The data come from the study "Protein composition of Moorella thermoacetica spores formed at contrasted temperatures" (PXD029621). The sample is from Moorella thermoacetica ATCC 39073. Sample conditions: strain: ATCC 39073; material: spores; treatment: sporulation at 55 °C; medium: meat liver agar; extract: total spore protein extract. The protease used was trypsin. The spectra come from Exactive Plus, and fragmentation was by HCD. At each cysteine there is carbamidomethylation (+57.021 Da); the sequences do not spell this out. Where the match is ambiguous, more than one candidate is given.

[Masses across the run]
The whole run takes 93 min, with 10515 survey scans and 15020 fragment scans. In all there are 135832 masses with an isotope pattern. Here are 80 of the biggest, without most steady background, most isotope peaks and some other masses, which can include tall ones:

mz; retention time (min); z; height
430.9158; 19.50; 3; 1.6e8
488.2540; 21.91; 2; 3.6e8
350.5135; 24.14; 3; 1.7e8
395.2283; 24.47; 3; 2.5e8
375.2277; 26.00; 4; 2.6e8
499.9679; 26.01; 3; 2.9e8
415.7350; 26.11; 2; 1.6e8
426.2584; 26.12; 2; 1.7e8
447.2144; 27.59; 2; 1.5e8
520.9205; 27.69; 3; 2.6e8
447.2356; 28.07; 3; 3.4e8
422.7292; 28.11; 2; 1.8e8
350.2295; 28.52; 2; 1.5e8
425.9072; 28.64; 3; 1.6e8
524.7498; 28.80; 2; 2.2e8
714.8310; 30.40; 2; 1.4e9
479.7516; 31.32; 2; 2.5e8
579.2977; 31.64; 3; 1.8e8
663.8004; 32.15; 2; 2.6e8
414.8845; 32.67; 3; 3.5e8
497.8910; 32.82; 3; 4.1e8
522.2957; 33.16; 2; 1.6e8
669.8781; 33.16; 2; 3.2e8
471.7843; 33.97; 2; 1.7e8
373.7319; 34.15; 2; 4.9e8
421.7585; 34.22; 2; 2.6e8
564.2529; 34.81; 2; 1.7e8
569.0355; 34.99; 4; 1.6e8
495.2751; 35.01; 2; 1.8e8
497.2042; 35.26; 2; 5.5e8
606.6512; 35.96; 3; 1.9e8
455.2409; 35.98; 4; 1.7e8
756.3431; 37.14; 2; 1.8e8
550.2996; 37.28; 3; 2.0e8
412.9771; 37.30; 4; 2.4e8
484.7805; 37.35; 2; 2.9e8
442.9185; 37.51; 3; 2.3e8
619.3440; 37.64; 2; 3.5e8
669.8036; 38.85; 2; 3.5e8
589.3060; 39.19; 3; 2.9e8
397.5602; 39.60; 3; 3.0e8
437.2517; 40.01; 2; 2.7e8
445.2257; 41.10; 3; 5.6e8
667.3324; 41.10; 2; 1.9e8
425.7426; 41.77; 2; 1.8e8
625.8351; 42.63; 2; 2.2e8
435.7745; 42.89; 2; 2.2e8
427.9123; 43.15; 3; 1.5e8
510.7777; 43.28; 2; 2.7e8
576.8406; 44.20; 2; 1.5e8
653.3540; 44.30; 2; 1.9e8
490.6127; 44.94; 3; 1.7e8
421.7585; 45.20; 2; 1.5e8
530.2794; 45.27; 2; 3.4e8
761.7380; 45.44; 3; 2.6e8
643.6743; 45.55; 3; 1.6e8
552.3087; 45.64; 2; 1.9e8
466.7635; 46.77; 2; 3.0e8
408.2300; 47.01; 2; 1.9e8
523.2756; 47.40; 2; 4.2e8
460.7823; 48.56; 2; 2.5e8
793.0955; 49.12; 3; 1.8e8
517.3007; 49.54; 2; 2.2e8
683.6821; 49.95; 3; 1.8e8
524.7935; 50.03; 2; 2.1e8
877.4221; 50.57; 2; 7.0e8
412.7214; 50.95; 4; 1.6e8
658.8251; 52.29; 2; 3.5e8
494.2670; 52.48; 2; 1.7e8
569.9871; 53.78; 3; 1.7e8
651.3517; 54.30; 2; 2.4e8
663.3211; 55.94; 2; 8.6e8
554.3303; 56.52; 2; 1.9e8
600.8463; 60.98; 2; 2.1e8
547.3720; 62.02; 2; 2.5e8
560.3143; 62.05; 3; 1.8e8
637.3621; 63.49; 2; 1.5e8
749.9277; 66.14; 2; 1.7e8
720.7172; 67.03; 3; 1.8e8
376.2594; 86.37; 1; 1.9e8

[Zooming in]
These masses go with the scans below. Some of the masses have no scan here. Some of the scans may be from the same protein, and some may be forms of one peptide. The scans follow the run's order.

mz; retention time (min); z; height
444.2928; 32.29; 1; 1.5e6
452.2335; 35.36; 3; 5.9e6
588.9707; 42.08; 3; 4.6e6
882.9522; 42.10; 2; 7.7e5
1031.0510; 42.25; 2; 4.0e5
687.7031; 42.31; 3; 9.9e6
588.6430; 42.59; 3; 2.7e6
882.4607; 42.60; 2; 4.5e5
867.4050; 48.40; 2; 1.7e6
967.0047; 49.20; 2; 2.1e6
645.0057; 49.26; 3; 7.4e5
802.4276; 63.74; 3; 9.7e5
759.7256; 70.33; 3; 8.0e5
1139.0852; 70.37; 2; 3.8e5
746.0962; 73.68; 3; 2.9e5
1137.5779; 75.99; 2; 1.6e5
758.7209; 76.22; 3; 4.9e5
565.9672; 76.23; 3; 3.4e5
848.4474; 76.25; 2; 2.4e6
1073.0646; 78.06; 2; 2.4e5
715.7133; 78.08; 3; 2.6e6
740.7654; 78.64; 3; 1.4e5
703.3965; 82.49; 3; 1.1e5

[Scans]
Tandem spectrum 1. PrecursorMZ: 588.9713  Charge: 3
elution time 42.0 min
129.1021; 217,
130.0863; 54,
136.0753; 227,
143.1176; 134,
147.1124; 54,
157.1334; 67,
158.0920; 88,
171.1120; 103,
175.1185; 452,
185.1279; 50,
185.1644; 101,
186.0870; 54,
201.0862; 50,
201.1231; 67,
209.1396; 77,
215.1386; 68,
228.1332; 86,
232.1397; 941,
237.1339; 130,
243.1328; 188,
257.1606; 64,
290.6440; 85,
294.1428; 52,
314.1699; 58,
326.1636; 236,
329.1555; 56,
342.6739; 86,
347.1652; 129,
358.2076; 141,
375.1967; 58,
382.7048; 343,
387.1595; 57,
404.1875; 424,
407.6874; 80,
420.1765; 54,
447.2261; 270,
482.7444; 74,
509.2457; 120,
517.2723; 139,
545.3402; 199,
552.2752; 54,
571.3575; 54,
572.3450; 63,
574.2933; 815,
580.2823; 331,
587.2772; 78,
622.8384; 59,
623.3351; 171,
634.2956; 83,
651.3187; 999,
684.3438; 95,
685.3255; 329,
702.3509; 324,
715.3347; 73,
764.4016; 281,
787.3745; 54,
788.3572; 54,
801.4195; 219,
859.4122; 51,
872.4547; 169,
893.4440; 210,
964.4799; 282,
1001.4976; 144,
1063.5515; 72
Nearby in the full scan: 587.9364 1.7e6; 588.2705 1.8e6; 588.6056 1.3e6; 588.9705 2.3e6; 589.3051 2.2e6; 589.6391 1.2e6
Putative IDs:
- HVTGNAAIEAVQGIGN[+0.9840]GR [99%]
What each peak is: 651.3187 = b7, 232.1397 = y2, 574.2933 = y6, 175.1185 = y1, 404.1875 = y4, 382.7048 = b8^2+, 580.2823 = b6, 685.3255 = y7-NH3, 702.3509 = y7, 964.4799 = b10, 764.4016 = b8, 447.2261 = b9^2+, 326.1636 = b7^2+, 801.4195 = y8, 893.4440 = b9, 243.1328 = internal IE, 872.4547 = y9, 1001.4976 = y10, 517.2723 = y5, 143.1176 = internal AV-CO, 237.1339 = b2, 347.1652 = y3, 509.2457 = b5, 171.1120 = internal AV, 158.0920 = y1-NH3, 228.1332 = internal VQ, 290.6440 = b6^2+, 634.2956 = b7-NH3, 209.1396 = a2, 482.7444 = b10^2+, 1063.5515 = b11, 215.1386 = internal IE-CO, 201.1231 = internal VT, 157.1334 = internal AI-CO, 314.1699 = internal AIE, 387.1595 = y4-NH3, 329.1555 = y3-H2O, 186.0870 = internal NA, 787.3745 = b17-NH3^2+, 201.0862 = internal EA, 185.1279 = internal AI

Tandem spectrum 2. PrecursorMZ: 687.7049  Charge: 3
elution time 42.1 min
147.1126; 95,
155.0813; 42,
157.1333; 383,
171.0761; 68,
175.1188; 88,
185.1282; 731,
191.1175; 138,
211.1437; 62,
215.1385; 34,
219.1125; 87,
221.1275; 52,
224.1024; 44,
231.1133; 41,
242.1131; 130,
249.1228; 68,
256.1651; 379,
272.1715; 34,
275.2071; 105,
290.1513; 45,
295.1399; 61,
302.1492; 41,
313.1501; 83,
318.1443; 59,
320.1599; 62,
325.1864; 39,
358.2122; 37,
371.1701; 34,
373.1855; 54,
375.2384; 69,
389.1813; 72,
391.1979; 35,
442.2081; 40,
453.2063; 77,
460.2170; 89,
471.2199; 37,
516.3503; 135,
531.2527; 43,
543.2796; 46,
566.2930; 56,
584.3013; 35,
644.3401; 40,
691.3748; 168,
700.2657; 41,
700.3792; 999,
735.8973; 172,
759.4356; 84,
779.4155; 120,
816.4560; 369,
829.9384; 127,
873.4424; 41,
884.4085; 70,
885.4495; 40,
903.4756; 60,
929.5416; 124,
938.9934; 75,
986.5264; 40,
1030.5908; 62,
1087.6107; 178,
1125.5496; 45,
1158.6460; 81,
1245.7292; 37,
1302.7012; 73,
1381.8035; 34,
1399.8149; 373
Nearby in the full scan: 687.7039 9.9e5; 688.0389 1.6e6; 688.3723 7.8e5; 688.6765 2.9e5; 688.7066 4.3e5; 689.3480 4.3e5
Putative IDs:
- IAAFTSAPGSAGTLGAGDQIKK [99%]
What each peak is: 700.3792 = y15^2+, 185.1282 = b2, 157.1333 = a2, 256.1651 = b3, 816.4560 = y8, 1087.6107 = y11, 735.8973 = y16^2+, 691.3748 = y15-H2O^2+, 191.1175 = internal AF-CO, 516.3503 = y4, 242.1131 = internal PGS, 829.9384 = y18^2+, 929.5416 = y9, 779.4155 = y17^2+, 275.2071 = y2, 147.1126 = y1, 219.1125 = internal AF, 759.4356 = y7, 313.1501 = internal SAPG, 1158.6460 = y12, 938.9934 = y20^2+, 1302.7012 = y14, 249.1228 = internal FT, 1030.5908 = y10, 320.1599 = internal AFT, 903.4756 = y19^2+, 221.1275 = internal FT-CO, 290.1513 = internal AAF, 224.1024 = internal PGS-H2O, 155.0813 = internal PG, 231.1133 = internal FT-H2O, 302.1492 = internal AFT-H2O, 885.4495 = b10-H2O, 644.3401 = b7-H2O, 471.2199 = internal PGSAGT, 391.1979 = internal AAFT, 215.1385 = internal TL

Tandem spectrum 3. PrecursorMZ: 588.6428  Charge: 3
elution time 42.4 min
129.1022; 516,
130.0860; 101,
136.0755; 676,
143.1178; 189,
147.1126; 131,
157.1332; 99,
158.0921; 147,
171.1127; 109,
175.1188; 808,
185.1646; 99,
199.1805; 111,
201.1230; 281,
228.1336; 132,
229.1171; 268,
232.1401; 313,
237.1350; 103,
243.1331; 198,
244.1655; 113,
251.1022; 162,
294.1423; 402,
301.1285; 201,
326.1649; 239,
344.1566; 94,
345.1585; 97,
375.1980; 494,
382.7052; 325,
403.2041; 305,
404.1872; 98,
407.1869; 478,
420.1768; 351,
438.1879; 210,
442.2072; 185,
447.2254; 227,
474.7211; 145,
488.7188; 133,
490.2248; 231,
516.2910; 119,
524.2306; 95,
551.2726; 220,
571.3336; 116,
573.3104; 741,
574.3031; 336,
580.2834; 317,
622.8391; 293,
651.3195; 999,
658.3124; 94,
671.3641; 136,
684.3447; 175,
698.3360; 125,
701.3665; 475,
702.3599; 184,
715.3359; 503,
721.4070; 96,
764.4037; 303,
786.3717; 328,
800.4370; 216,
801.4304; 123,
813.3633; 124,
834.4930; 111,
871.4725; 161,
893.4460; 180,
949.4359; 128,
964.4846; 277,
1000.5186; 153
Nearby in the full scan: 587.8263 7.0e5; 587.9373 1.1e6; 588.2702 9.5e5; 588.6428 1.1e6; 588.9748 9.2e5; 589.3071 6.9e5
Compared with scan 1, the neutral mass is about 0.99 Da lighter. Recurring here: that scan's b7^2+, b8, b8^2+, b9, b9^2+, b10, y1 and y2. Moved by the same mass: that scan's y4 to 403.2041, y5 to 516.2910, y6 to 573.3104, y7 to 701.3665, y8 to 800.4370.
Putative IDs:
- HVTGNAAIEAVQGIGNGR [99%]
What each peak is: 651.3195 = b7, 175.1188 = y1, 573.3104 = y6, 701.3665 = y7, 382.7052 = b8^2+, 580.2834 = b6, 232.1401 = y2, 403.2041 = y4, 764.4037 = b8, 201.1230 = internal VT, 964.4846 = b10, 326.1649 = b7^2+, 447.2254 = b9^2+, 800.4370 = y8, 243.1331 = internal IE, 143.1178 = internal AV-CO, 893.4460 = b9, 684.3447 = y7-NH3, 871.4725 = y9, 1000.5186 = y10, 158.0921 = y1-NH3, 228.1336 = internal VQ, 516.2910 = y5, 171.1127 = internal AV, 237.1350 = b2, 344.1566 = internal TGNA
Further peaks fit a co-eluting peptide: HYHLFDYAGAPDAER, charge 3, m/z 587.94; its peaks: 301.1285 = b2, 375.1980 = y3, 438.1879 = b3, 490.2248 = y4, 551.2726 = b4, 658.3124 = y6, 698.3360 = b5, 715.3359 = y7, 786.3717 = y8, 813.3633 = b6, 949.4359 = y9

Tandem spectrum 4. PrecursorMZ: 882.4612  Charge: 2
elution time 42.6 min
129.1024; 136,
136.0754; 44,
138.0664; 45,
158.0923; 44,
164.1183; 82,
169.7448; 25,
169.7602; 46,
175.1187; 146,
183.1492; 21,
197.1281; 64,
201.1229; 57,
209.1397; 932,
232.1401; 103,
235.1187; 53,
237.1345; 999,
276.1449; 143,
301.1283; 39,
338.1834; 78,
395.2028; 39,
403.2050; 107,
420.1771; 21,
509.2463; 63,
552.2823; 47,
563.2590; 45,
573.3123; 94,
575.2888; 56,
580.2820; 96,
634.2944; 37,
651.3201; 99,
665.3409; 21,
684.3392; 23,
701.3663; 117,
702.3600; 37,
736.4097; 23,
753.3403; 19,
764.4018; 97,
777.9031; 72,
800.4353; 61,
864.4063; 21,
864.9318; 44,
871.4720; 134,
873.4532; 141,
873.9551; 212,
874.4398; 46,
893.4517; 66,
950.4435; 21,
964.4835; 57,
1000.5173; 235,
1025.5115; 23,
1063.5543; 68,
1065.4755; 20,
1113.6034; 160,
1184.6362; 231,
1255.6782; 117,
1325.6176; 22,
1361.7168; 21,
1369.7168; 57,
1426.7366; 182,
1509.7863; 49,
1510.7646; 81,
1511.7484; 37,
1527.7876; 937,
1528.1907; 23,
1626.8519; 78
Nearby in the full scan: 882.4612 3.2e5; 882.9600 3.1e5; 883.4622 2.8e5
Same neutral mass as scan 3, at another charge and at about the same time. Recurring here: that scan's y1, y2, y4, y6, y7, y8, y9 and y10.
Putative IDs:
- HVTGNAAIEAVQGIGNGR [99%]
What each peak is: 237.1345 = b2, 1527.7876 = y16, 209.1397 = a2, 1000.5173 = y10, 1184.6362 = y12, 873.9551 = prec-NH3^2+, 1426.7366 = y15, 1113.6034 = y11, 175.1187 = y1, 873.4532 = prec-H2O^2+, 871.4720 = y9, 701.3663 = y7, 1255.6782 = y13, 403.2050 = y4, 232.1401 = y2, 651.3201 = b7, 764.4018 = b8, 580.2820 = b6, 573.3123 = y6, 1510.7646 = y16-NH3, 338.1834 = b3, 1626.8519 = y17, 1063.5543 = b11, 893.4517 = b9, 509.2463 = b5, 800.4353 = y8, 1369.7168 = y14, 964.4835 = b10, 201.1229 = internal VT, 1509.7863 = y16-H2O, 563.2590 = b6-NH3, 158.0923 = y1-NH3, 395.2028 = b4, 634.2944 = b7-NH3, 736.4097 = a8, 684.3392 = y7-NH3, 1361.7168 = b14

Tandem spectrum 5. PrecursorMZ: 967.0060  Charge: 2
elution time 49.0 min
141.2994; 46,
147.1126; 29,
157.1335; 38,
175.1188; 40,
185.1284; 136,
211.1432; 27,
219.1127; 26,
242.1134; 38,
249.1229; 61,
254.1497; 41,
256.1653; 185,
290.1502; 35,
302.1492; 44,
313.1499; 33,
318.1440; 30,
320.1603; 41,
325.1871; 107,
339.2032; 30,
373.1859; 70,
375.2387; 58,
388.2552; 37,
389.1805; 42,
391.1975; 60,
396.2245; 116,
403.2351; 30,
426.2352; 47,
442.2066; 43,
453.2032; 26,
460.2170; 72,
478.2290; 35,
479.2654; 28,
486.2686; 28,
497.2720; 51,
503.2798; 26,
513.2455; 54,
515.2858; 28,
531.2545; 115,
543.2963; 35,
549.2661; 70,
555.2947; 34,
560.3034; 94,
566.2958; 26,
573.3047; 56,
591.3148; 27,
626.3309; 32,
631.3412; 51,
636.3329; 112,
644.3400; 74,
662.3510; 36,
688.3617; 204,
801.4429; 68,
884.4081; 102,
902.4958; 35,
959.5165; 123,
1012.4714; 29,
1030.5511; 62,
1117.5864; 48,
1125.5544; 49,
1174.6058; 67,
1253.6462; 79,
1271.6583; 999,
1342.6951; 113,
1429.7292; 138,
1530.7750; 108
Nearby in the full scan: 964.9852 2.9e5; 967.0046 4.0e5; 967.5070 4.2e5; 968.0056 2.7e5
Relative to scan 2, this peptide measures about 128.10 Da lighter. Shared peaks include scan 2's b2, b3 and y1. Shifted by that mass: scan 2's y4 to 388.2552 (y3 here), y7 to 631.3412 (y6 here), y8 to 688.3617 (y7 here), y9 to 801.4429 (y8 here), y10 to 902.4958 (y9 here).
Putative IDs:
- IAAFTSAPGSAGTLGAGDQIK [99%]
What each peak is: 1271.6583 = y14, 688.3617 = y7, 256.1653 = b3, 1429.7292 = y16, 185.1284 = b2, 959.5165 = y10, 1342.6951 = y15, 636.3329 = y14^2+, 1530.7750 = y17, 560.3034 = y5, 1253.6462 = y14-H2O, 644.3400 = b7-H2O, 801.4429 = y8, 1174.6058 = y13, 1030.5511 = y11, 249.1229 = internal FT, 391.1975 = internal AAFT, 375.2387 = a4, 573.3047 = b6-H2O, 631.3412 = y6, 1117.5864 = y12, 302.1492 = internal AFT-H2O, 320.1603 = internal AFT, 157.1335 = a2, 242.1134 = internal PGS, 388.2552 = y3, 662.3510 = b7, 902.4958 = y9, 290.1502 = internal AAF, 313.1499 = internal SAPG, 403.2351 = b4, 147.1126 = y1, 486.2686 = b5-H2O, 591.3148 = b6, 219.1127 = internal AF, 503.2798 = y4

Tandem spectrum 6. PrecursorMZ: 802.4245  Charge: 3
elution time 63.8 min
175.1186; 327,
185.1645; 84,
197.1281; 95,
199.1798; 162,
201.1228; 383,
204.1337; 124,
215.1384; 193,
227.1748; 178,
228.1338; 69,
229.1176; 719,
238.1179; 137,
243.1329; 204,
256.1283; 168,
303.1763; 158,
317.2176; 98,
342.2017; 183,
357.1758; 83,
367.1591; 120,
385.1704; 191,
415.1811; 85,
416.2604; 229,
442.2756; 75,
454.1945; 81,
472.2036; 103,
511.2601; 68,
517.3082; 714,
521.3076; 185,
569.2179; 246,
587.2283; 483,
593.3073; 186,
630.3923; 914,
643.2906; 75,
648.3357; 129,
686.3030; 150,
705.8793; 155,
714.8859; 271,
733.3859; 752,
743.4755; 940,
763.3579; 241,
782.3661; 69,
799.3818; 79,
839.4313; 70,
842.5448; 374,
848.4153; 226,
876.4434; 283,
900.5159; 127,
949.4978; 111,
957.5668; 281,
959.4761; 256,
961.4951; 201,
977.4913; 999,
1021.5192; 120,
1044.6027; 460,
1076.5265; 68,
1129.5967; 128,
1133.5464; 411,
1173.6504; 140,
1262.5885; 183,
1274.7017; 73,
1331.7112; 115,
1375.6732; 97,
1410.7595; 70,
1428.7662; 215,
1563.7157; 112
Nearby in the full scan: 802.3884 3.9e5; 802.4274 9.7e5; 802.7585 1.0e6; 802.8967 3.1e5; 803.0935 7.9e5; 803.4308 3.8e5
Putative IDs:
- KYGGELDLTPGTESDVILTLQR [99%]
What each peak is: 977.4913 = b9, 743.4755 = y6, 630.3923 = y5, 517.3082 = y4, 587.2283 = internal PGTESD, 1044.6027 = y9, 842.5448 = y7, 175.1186 = y1, 876.4434 = b8, 957.5668 = y8, 714.8859 = y13^2+, 959.4761 = b9-H2O, 763.3579 = b7, 416.2604 = y3, 1428.7662 = y13, 243.1329 = internal EL, 215.1384 = internal LT, 385.1704 = internal PGTE, 227.1748 = internal IL, 256.1283 = internal TPG, 199.1798 = internal IL-CO, 303.1763 = y2, 705.8793 = y13-H2O^2+, 1173.6504 = y10, 238.1179 = internal TPG-H2O, 648.3357 = b6, 1331.7112 = y12, 1563.7157 = b15, 949.4978 = a9, 472.2036 = internal PGTES, 197.1281 = internal LT-H2O, 415.1811 = internal GELD, 357.1758 = internal GGEL, 1274.7017 = y11, 1410.7595 = y13-H2O, 782.3661 = b15^2+
Further peaks fit a co-eluting peptide: VELEGDLDPDGFLGK, charge 2, m/z 802.39; its peaks: 204.1337 = y2, 229.1176 = b2, 317.2176 = y3, 342.2017 = b3, 521.3076 = y5, 643.2906 = b6, 733.3859 = y7, 848.4153 = y8, 961.4951 = y9, 1076.5265 = y10, 1133.5464 = y11, 1262.5885 = y12, 1375.6732 = y13

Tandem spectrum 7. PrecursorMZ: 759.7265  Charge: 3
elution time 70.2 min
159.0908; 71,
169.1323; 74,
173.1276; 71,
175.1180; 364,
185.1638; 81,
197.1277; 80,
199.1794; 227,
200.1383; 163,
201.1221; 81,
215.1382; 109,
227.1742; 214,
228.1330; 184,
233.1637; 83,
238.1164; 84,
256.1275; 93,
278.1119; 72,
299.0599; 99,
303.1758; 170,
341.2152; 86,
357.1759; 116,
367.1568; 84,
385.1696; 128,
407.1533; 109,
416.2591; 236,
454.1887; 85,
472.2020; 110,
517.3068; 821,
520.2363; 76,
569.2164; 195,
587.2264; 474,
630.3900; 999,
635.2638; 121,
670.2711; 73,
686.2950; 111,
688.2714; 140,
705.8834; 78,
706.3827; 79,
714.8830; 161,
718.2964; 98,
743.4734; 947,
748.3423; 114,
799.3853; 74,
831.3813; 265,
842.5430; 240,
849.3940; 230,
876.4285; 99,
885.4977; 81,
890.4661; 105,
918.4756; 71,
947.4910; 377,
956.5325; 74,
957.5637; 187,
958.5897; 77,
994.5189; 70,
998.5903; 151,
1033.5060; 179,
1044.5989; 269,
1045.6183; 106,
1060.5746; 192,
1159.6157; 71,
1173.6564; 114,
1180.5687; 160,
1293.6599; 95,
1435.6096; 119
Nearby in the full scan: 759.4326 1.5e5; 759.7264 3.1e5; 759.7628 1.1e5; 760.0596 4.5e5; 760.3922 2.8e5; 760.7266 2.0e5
Against scan 6, the neutral mass is about 128.09 Da lighter. Recurring here: scan 6's y3, y4, y5, y6, y7, y8, y9 and y13^2+. Shifted by that mass: scan 6's b6 to 520.2363 (b5 here), b7 to 635.2638 (b6 here), b8 to 748.3423 (b7 here), b9 to 849.3940 (b8 here), b15 to 1435.6096 (b14 here).
Putative IDs:
- YGGELDLTPGTESDVILTLQR [99%]
What each peak is: 630.3900 = y5, 743.4734 = y6, 517.3068 = y4, 587.2264 = internal PGTESD, 175.1180 = y1, 1044.5989 = y9, 831.3813 = b8-H2O, 842.5430 = y7, 416.2591 = y3, 849.3940 = b8, 199.1794 = internal IL-CO, 227.1742 = internal IL, 957.5637 = y8, 303.1758 = y2, 714.8830 = y13^2+, 385.1696 = internal PGTE, 635.2638 = b6, 1435.6096 = b14, 357.1759 = internal GGEL, 748.3423 = b7, 472.2020 = internal PGTES, 407.1533 = b4, 215.1382 = internal LT, 256.1275 = internal TPG, 238.1164 = internal TPG-H2O, 197.1277 = internal LT-H2O, 706.3827 = y13-H2O^2+ isotope, 705.8834 = y13-H2O^2+, 520.2363 = b5, 278.1119 = b3

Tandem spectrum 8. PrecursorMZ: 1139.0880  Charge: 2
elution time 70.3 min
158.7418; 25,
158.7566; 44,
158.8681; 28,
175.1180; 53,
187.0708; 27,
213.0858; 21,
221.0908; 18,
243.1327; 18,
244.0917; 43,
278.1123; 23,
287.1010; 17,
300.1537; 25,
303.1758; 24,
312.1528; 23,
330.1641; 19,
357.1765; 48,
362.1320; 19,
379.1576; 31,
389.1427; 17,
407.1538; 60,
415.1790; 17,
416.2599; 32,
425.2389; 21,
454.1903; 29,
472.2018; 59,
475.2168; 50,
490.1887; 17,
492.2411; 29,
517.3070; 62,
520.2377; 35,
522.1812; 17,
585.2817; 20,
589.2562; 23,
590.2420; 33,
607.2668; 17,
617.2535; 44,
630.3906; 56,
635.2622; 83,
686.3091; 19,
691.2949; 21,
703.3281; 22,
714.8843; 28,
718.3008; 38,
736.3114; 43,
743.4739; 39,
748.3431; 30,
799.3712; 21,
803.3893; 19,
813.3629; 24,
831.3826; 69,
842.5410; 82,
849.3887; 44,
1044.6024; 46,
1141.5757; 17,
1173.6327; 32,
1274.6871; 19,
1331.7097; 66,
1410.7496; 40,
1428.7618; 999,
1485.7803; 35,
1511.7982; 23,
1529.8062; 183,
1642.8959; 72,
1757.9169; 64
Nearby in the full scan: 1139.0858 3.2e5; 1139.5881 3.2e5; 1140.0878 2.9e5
Same neutral mass as scan 7, at another charge and at about the same time. Recurring here: scan 7's y2, y3, y4, y5, y6, y7, y9 and y13^2+.
Putative IDs:
- YGGELDLTPGTESDVILTLQR [99%]
What each peak is: 1428.7618 = y13, 1529.8062 = y14, 635.2622 = b6, 842.5410 = y7, 1642.8959 = y15, 831.3826 = b8-H2O, 1331.7097 = y12, 1757.9169 = y16, 517.3070 = y4, 407.1538 = b4, 472.2018 = internal PGTES, 630.3906 = y5, 175.1180 = y1, 357.1765 = internal GGEL, 1044.6024 = y9, 849.3887 = b8, 617.2535 = b6-H2O, 244.0917 = internal GGE, 1410.7496 = y13-H2O, 743.4739 = y6, 520.2377 = b5, 1173.6327 = y10, 416.2599 = y3, 379.1576 = a4, 748.3431 = b7, 492.2411 = a5, 714.8843 = y13^2+, 187.0708 = internal GE, 300.1537 = internal GEL, 303.1758 = y2, 312.1528 = internal DLT-H2O, 1511.7982 = y14-H2O, 278.1123 = b3, 1274.6871 = y11, 330.1641 = internal DLT, 221.0908 = b2, 243.1327 = internal EL, 415.1790 = internal GELD, 389.1427 = b4-H2O, 607.2668 = a6

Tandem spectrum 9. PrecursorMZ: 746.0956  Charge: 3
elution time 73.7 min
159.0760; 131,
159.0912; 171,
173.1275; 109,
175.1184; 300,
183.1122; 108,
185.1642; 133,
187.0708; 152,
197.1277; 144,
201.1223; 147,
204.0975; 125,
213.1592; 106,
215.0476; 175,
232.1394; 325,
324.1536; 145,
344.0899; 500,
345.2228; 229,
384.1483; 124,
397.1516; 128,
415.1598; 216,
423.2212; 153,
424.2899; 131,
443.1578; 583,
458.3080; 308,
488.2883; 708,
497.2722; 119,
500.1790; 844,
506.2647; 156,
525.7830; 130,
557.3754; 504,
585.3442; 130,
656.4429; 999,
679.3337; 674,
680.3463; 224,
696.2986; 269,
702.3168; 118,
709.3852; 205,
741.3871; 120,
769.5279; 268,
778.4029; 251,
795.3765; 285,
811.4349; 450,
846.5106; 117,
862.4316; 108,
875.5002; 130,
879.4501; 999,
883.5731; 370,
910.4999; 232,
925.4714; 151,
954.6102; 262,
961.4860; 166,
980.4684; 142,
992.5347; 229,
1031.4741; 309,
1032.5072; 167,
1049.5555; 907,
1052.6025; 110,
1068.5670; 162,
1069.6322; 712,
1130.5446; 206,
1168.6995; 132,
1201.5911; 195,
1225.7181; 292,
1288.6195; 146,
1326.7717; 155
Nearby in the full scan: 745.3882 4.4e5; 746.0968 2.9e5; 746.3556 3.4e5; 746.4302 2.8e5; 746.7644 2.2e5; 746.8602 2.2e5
Putative IDs:
- KM[+15.9949]VLPPEVTGVDANIVVLLGR [99%]
What each peak is: 656.4429 = y6, 1069.6322 = y10, 488.2883 = b4, 557.3754 = y5, 811.4349 = b7, 883.5731 = y8, 232.1394 = y2, 458.3080 = y4, 175.1184 = y1, 1225.7181 = y12, 769.5279 = y7, 954.6102 = y9, 910.4999 = b8, 345.2228 = y3, 1068.5670 = b10, 1326.7717 = y13, 423.2212 = internal PPEV, 324.1536 = internal PPE, 1168.6995 = y11, 424.2899 = b4-CH4SO, 525.7830 = b10-H2O^2+, 585.3442 = b5, 497.2722 = b9-H2O^2+, 846.5106 = b8-CH4SO, 1052.6025 = y10-NH3

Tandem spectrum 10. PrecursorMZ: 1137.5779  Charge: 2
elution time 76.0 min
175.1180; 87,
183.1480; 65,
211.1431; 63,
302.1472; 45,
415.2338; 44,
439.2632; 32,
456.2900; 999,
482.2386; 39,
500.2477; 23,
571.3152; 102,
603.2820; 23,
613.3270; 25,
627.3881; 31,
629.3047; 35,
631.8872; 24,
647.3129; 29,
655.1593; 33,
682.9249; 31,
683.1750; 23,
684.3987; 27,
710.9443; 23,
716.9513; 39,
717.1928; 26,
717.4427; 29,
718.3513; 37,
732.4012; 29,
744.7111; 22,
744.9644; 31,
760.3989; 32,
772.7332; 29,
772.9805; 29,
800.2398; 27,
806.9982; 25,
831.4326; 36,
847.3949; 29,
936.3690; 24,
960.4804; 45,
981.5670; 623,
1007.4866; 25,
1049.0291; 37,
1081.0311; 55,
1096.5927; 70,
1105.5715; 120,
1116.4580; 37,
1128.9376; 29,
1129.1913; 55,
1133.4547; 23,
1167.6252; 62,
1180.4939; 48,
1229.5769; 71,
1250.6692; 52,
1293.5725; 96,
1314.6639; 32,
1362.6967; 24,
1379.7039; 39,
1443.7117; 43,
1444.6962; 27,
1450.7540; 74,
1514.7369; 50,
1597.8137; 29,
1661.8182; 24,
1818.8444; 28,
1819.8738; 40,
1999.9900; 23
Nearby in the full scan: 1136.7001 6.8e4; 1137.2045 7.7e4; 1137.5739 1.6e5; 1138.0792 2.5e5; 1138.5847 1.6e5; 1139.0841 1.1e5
Putative IDs:
- IPFGPTFAEM[+15.9949]ADPSLIDPALR [99%]
What each peak is: 456.2900 = y4, 981.5670 = y9, 1105.5715 = prec-CH4SO^2+, 571.3152 = y5, 1293.5725 = b12, 175.1180 = y1, 1450.7540 = y14-CH4SO, 1229.5769 = b12-CH4SO, 1096.5927 = y10, 183.1480 = a2, 211.1431 = b2, 1167.6252 = y11, 1081.0311 = y20^2+, 1250.6692 = y12-CH4SO, 1514.7369 = y14, 302.1472 = internal PFG, 960.4804 = b9, 415.2338 = b4, 1443.7117 = y13, 1379.7039 = y13-CH4SO, 1049.0291 = y20-CH4SO^2+, 831.4326 = b8, 760.3989 = b7, 439.2632 = y4-NH3, 1314.6639 = y12, 1597.8137 = y15-CH4SO, 647.3129 = internal PFGPTF, 732.4012 = a7, 1818.8444 = b17, 684.3987 = y6, 613.3270 = b6, 1661.8182 = y15, 500.2477 = internal PFGPT, 1999.9900 = y19-CH4SO

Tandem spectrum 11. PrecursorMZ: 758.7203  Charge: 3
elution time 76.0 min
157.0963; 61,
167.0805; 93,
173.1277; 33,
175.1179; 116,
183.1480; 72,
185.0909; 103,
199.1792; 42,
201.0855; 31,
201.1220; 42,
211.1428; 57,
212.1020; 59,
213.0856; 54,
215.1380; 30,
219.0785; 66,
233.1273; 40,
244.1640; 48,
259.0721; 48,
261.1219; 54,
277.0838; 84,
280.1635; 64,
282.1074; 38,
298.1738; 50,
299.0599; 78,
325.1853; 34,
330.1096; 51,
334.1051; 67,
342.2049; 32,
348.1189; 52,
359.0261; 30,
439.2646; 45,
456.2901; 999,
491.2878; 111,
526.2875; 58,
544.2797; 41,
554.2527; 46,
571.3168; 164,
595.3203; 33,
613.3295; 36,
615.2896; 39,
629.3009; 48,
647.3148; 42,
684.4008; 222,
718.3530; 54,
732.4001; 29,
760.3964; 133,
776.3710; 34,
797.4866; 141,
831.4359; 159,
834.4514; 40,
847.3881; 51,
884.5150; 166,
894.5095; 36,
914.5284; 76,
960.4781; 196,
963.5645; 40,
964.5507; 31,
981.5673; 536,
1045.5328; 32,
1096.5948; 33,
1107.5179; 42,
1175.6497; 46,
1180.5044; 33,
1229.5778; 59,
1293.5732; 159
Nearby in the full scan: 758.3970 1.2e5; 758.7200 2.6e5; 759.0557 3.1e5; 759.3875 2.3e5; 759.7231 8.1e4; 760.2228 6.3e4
Same neutral mass as scan 10, in a different charge state and at about the same time. Recurring here: scan 10's b9, b12, y1, y4, y5, y6, y9 and y10.
Putative IDs:
- IPFGPTFAEM[+15.9949]ADPSLIDPALR [99%]
What each peak is: 456.2901 = y4, 981.5673 = y9, 684.4008 = y6, 960.4781 = b9, 884.5150 = y8, 571.3168 = y5, 1293.5732 = b12, 831.4359 = b8, 797.4866 = y7, 760.3964 = b7, 175.1179 = y1, 491.2878 = y9^2+, 185.0909 = internal PS, 167.0805 = internal PS-H2O, 277.0838 = internal EM[+15.9949], 183.1480 = a2, 334.1051 = internal M[+15.9949]AD, 219.0785 = internal M[+15.9949]A, 280.1635 = internal PSL-H2O, 157.0963 = internal PS-CO, 1229.5778 = b12-CH4SO, 526.2875 = internal PSLID, 211.1428 = b2, 213.0856 = internal DP, 348.1189 = internal AEM[+15.9949], 330.1096 = internal AEM[+15.9949]-H2O, 298.1738 = internal PSL, 259.0721 = internal EM[+15.9949]-H2O, 439.2646 = y4-NH3, 1107.5179 = b10, 201.1220 = internal SL, 647.3148 = internal PFGPTF, 963.5645 = y9-H2O, 613.3295 = b6, 173.1277 = internal SL-CO, 1096.5948 = y10, 595.3203 = b6-H2O, 201.0855 = internal AE, 732.4001 = a7

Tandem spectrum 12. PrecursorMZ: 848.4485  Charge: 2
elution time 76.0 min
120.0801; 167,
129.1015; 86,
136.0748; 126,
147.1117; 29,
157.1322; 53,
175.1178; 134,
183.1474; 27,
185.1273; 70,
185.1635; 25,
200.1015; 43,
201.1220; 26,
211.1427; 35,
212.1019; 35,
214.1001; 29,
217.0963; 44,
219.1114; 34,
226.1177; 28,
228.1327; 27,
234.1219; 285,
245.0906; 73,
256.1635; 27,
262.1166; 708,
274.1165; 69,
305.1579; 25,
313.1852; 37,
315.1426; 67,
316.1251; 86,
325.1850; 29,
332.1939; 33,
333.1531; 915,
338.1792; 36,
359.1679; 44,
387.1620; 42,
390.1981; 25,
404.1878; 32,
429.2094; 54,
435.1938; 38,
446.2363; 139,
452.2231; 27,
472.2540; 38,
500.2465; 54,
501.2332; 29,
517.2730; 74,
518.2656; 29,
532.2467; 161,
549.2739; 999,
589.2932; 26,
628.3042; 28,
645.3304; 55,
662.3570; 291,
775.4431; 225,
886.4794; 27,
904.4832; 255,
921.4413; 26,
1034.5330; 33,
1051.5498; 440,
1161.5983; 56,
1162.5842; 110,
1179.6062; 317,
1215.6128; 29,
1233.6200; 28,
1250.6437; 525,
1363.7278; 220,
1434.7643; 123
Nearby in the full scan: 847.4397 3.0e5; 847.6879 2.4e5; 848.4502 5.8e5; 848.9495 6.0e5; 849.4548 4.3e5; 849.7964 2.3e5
Putative IDs:
- NFALAQFELLPNYR [99%]
What each peak is: 549.2739 = y4, 333.1531 = b3, 262.1166 = b2, 1250.6437 = y10, 1051.5498 = y8, 1179.6062 = y9, 662.3570 = y5, 234.1219 = a2, 904.4832 = y7, 775.4431 = y6, 1363.7278 = y11, 120.0801 = F immonium, 532.2467 = y4-NH3, 446.2363 = b4, 175.1178 = y1, 136.0748 = Y immonium, 1434.7643 = y12, 1162.5842 = y9-NH3, 316.1251 = b3-NH3, 517.2730 = b5, 245.0906 = b2-NH3, 185.1273 = internal AL, 315.1426 = b3-H2O, 1161.5983 = y9-H2O, 645.3304 = b6, 500.2465 = b5-NH3, 429.2094 = b4-NH3, 157.1322 = internal AL-CO, 200.1015 = internal AQ, 435.1938 = y3-NH3, 313.1852 = internal LAQ, 338.1792 = y2, 212.1019 = internal PN, 211.1427 = internal LP, 219.1114 = internal FA, 332.1939 = internal FAL, 325.1850 = internal LPN, 1233.6200 = y10-NH3, 628.3042 = b6-NH3, 183.1474 = internal LP-CO, 886.4794 = y7-H2O, 256.1635 = internal ALA, 452.2231 = y3, 921.4413 = b8, 390.1981 = internal FEL, 305.1579 = a3

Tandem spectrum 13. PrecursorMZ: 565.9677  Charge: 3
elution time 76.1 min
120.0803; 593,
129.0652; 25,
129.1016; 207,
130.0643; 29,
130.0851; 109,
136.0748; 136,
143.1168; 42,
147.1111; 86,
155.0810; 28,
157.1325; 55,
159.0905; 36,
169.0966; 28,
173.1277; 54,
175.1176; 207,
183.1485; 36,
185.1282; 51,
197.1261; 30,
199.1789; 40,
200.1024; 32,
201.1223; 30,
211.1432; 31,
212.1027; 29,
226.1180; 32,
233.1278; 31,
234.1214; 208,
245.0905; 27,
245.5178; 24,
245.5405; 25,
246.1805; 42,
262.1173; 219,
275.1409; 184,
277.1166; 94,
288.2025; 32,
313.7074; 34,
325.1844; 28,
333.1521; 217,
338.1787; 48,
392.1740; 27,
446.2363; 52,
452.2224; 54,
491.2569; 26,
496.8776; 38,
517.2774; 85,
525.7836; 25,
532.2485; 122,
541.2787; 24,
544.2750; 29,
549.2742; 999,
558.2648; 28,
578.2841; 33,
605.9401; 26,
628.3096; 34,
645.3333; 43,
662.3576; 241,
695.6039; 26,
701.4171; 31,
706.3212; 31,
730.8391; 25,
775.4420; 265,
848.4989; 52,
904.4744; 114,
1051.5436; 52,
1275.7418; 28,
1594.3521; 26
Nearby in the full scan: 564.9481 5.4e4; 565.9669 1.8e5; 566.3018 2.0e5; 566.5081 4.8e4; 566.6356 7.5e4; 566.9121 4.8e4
Same neutral mass as scan 12, in a different charge state and at about the same time. Recurring here: that scan's y1, y2, y3, y4, y5, y6, y7 and y8.
Putative IDs:
- NFALAQFELLPNYR [99%]
What each peak is: 549.2742 = y4, 120.0803 = F immonium, 775.4420 = y6, 662.3576 = y5, 262.1173 = b2, 333.1521 = b3, 234.1214 = a2, 175.1176 = y1, 275.1409 = y4^2+, 136.0748 = Y immonium, 532.2485 = y4-NH3, 904.4744 = y7, 277.1166 = internal FE, 517.2774 = b5, 157.1325 = internal AL-CO, 452.2224 = y3, 446.2363 = b4, 1051.5436 = y8, 185.1282 = internal AL, 338.1787 = y2, 645.3333 = b6, 183.1485 = internal LP-CO, 628.3096 = b6-NH3, 200.1024 = internal AQ, 211.1432 = internal LP, 212.1027 = internal PN, 325.1844 = internal LPN, 245.0905 = b2-NH3

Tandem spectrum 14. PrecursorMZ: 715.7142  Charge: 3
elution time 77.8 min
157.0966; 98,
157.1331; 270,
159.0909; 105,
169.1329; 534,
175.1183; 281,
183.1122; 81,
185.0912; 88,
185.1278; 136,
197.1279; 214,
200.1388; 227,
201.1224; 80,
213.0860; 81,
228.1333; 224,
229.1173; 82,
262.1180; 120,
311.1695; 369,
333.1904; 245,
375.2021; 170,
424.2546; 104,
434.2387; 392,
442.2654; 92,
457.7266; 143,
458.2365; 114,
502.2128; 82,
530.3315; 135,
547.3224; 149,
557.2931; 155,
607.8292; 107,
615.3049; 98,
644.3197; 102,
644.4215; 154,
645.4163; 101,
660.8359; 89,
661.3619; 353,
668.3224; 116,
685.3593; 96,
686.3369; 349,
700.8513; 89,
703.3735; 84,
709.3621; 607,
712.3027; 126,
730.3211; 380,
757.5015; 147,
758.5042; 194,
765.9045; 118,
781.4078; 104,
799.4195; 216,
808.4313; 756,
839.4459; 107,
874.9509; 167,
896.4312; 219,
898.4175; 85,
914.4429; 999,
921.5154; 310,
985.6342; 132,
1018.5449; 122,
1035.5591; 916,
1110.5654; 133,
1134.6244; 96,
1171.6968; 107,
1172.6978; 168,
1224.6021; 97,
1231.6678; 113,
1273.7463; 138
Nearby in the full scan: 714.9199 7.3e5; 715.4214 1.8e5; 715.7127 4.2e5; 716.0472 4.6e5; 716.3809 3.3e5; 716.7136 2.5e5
Putative IDs:
- ALKEDELDPVNLFNITWK [99%]
What each peak is: 914.4429 = b8, 1035.5591 = y8, 808.4313 = y6, 169.1329 = internal PV-CO, 434.2387 = y3, 311.1695 = internal PVN, 661.3619 = y5, 686.3369 = b6, 921.5154 = y7, 157.1331 = a2, 333.1904 = y2, 200.1388 = internal NL-CO, 228.1333 = internal NL, 896.4312 = b8-H2O, 799.4195 = b7, 197.1279 = internal PV, 375.2021 = internal NLF, 557.2931 = b5, 547.3224 = y4, 457.7266 = b8^2+, 185.1278 = b2, 1110.5654 = b10, 1018.5449 = y8-NH3, 262.1180 = internal FN, 668.3224 = b6-H2O, 1231.6678 = y10, 607.8292 = y10-NH3^2+, 159.0909 = W immonium, 781.4078 = b7-H2O, 424.2546 = b4-H2O, 1224.6021 = b11, 1134.6244 = y9, 442.2654 = b4, 660.8359 = b12-NH3^2+, 185.0912 = internal DP-CO, 502.2128 = internal KEDE, 229.1173 = internal LD, 213.0860 = internal DP, 201.1224 = internal LD-CO

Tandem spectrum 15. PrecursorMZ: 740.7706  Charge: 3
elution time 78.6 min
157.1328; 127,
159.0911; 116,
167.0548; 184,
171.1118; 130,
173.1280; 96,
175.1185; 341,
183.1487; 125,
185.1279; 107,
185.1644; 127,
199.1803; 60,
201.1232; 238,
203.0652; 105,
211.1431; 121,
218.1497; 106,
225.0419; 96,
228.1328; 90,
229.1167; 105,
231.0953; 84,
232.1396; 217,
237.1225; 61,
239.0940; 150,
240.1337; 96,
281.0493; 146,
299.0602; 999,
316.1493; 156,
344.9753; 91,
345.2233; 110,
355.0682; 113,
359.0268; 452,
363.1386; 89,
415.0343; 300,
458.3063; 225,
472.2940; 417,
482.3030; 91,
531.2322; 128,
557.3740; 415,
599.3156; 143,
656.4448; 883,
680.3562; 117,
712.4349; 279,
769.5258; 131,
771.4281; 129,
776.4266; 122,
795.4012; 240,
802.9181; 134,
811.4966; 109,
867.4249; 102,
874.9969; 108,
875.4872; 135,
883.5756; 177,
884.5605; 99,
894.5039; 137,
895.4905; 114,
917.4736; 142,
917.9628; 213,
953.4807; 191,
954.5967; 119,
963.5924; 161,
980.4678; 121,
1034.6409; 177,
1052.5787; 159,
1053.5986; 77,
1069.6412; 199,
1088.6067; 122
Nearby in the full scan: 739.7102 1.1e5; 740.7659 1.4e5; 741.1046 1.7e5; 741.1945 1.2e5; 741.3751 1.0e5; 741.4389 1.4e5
Compared with scan 9, the neutral mass is about 15.97 Da lighter. The peaks in common include scan 9's y3, y4, y5, y6, y7, y8, y9 and y10. Shifted by that mass: scan 9's b10 to 1052.5787.
Putative IDs:
- KMVLPPEVTGVDANIVVLLGR [90%]
What each peak is: 656.4448 = y6, 472.2940 = b4, 557.3740 = y5, 175.1185 = y1, 458.3063 = y4, 232.1396 = y2, 1069.6412 = y10, 883.5756 = y8, 1052.5787 = b10, 894.5039 = b8, 769.5258 = y7, 954.5967 = y9, 345.2233 = y3, 874.9969 = y17^2+

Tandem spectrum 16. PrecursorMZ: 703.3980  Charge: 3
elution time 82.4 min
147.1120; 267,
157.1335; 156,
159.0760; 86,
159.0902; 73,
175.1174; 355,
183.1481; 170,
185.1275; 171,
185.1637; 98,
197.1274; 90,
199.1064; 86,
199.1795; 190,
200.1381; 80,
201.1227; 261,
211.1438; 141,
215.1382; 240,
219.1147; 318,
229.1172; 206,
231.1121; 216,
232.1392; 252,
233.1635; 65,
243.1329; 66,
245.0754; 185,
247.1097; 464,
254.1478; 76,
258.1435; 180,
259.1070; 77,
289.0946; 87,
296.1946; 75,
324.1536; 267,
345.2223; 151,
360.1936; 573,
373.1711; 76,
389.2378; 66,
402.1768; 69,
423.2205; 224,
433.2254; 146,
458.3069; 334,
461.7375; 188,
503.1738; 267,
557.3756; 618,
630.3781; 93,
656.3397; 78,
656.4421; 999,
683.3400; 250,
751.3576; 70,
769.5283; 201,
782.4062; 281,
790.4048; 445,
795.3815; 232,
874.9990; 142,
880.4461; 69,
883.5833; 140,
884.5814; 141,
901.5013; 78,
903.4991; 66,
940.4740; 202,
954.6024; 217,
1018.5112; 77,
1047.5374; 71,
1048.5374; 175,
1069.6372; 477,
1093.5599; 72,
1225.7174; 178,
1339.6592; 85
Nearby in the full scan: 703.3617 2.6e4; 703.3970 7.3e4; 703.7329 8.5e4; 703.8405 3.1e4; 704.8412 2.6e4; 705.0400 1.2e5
Against scan 9, the neutral mass is about 128.09 Da lighter. The peaks in common include that scan's y3, y4, y5, y6, y7, y9, y10 and y12. Moved by the same mass: that scan's b4 to 360.1936 (b3 here), b7 to 683.3400 (b6 here), b8 to 782.4062 (b7 here), b10 to 940.4740 (b9 here).
Putative IDs:
- M[+15.9949]VLPPEVTGVDANIVVLLGR [99%]
What each peak is: 656.4421 = y6, 557.3756 = y5, 360.1936 = b3, 1069.6372 = y10, 247.1097 = b2, 175.1174 = y1, 458.3069 = y4, 219.1147 = a2, 782.4062 = b7, 324.1536 = internal PPE, 201.1227 = internal VT, 232.1392 = y2, 683.3400 = b6, 423.2205 = internal PPEV, 954.6024 = y9, 229.1172 = internal EV, 940.4740 = b9, 769.5283 = y7, 258.1435 = internal VTG, 1225.7174 = y12, 183.1481 = internal LP-CO, 345.2223 = y3, 874.9990 = y17^2+, 211.1438 = internal LP, 159.0760 = internal TG, 1339.6592 = b13, 373.1711 = internal TGVD, 296.1946 = b3-CH4SO

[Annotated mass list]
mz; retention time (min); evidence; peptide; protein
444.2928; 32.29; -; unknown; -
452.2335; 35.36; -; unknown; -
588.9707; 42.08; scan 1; HVTGNAAIEAVQGIGN[+0.9840]GR; Pyridoxal-5'-phosphate-dependent enzyme, beta subunit (Q2RGZ3)
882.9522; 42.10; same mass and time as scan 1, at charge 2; HVTGNAAIEAVQGIGN[+0.9840]GR; Pyridoxal-5'-phosphate-dependent enzyme, beta subunit (Q2RGZ3)
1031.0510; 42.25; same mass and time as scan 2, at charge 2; IAAFTSAPGSAGTLGAGDQIKK; Pyridoxal-5'-phosphate-dependent enzyme, beta subunit (Q2RGZ3)
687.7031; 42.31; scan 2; IAAFTSAPGSAGTLGAGDQIKK; Pyridoxal-5'-phosphate-dependent enzyme, beta subunit (Q2RGZ3)
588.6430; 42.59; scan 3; HVTGNAAIEAVQGIGNGR; Pyridoxal-5'-phosphate-dependent enzyme, beta subunit (Q2RGZ3)
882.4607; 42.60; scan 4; HVTGNAAIEAVQGIGNGR; Pyridoxal-5'-phosphate-dependent enzyme, beta subunit (Q2RGZ3)
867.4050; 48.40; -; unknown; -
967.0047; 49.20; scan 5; IAAFTSAPGSAGTLGAGDQIK; Pyridoxal-5'-phosphate-dependent enzyme, beta subunit (Q2RGZ3)
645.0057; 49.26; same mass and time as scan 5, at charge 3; IAAFTSAPGSAGTLGAGDQIK; Pyridoxal-5'-phosphate-dependent enzyme, beta subunit (Q2RGZ3)
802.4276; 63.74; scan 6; KYGGELDLTPGTESDVILTLQR; Pyridoxal-5'-phosphate-dependent enzyme, beta subunit (Q2RGZ3)
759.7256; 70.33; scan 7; YGGELDLTPGTESDVILTLQR; Pyridoxal-5'-phosphate-dependent enzyme, beta subunit (Q2RGZ3)
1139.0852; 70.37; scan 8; YGGELDLTPGTESDVILTLQR; Pyridoxal-5'-phosphate-dependent enzyme, beta subunit (Q2RGZ3)
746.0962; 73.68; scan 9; KM[+15.9949]VLPPEVTGVDANIVVLLGR; Pyridoxal-5'-phosphate-dependent enzyme, beta subunit (Q2RGZ3)
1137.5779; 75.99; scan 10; IPFGPTFAEM[+15.9949]ADPSLIDPALR; Pyridoxal-5'-phosphate-dependent enzyme, beta subunit (Q2RGZ3)
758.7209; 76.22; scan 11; IPFGPTFAEM[+15.9949]ADPSLIDPALR; Pyridoxal-5'-phosphate-dependent enzyme, beta subunit (Q2RGZ3)
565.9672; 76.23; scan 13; NFALAQFELLPNYR; Pyridoxal-5'-phosphate-dependent enzyme, beta subunit (Q2RGZ3)
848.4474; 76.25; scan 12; NFALAQFELLPNYR; Pyridoxal-5'-phosphate-dependent enzyme, beta subunit (Q2RGZ3)
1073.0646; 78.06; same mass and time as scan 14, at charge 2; ALKEDELDPVNLFNITWK; Pyridoxal-5'-phosphate-dependent enzyme, beta subunit (Q2RGZ3)
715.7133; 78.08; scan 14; ALKEDELDPVNLFNITWK; Pyridoxal-5'-phosphate-dependent enzyme, beta subunit (Q2RGZ3)
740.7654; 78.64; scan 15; KMVLPPEVTGVDANIVVLLGR; Pyridoxal-5'-phosphate-dependent enzyme, beta subunit (Q2RGZ3)
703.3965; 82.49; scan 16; M[+15.9949]VLPPEVTGVDANIVVLLGR; Pyridoxal-5'-phosphate-dependent enzyme, beta subunit (Q2RGZ3)

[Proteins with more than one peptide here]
- Scans 1, 2, 3, 4, 5, 6, 7, 8, 9, 10, 11, 12, 13, 14, 15 and 16: 10 peptides of Pyridoxal-5'-phosphate-dependent enzyme, beta subunit (Moth_2000, Q2RGZ3). These scans cover residues 5-25, 31-48, 56-76, 149-170, 180-193 and 197-236 of its 452 residues.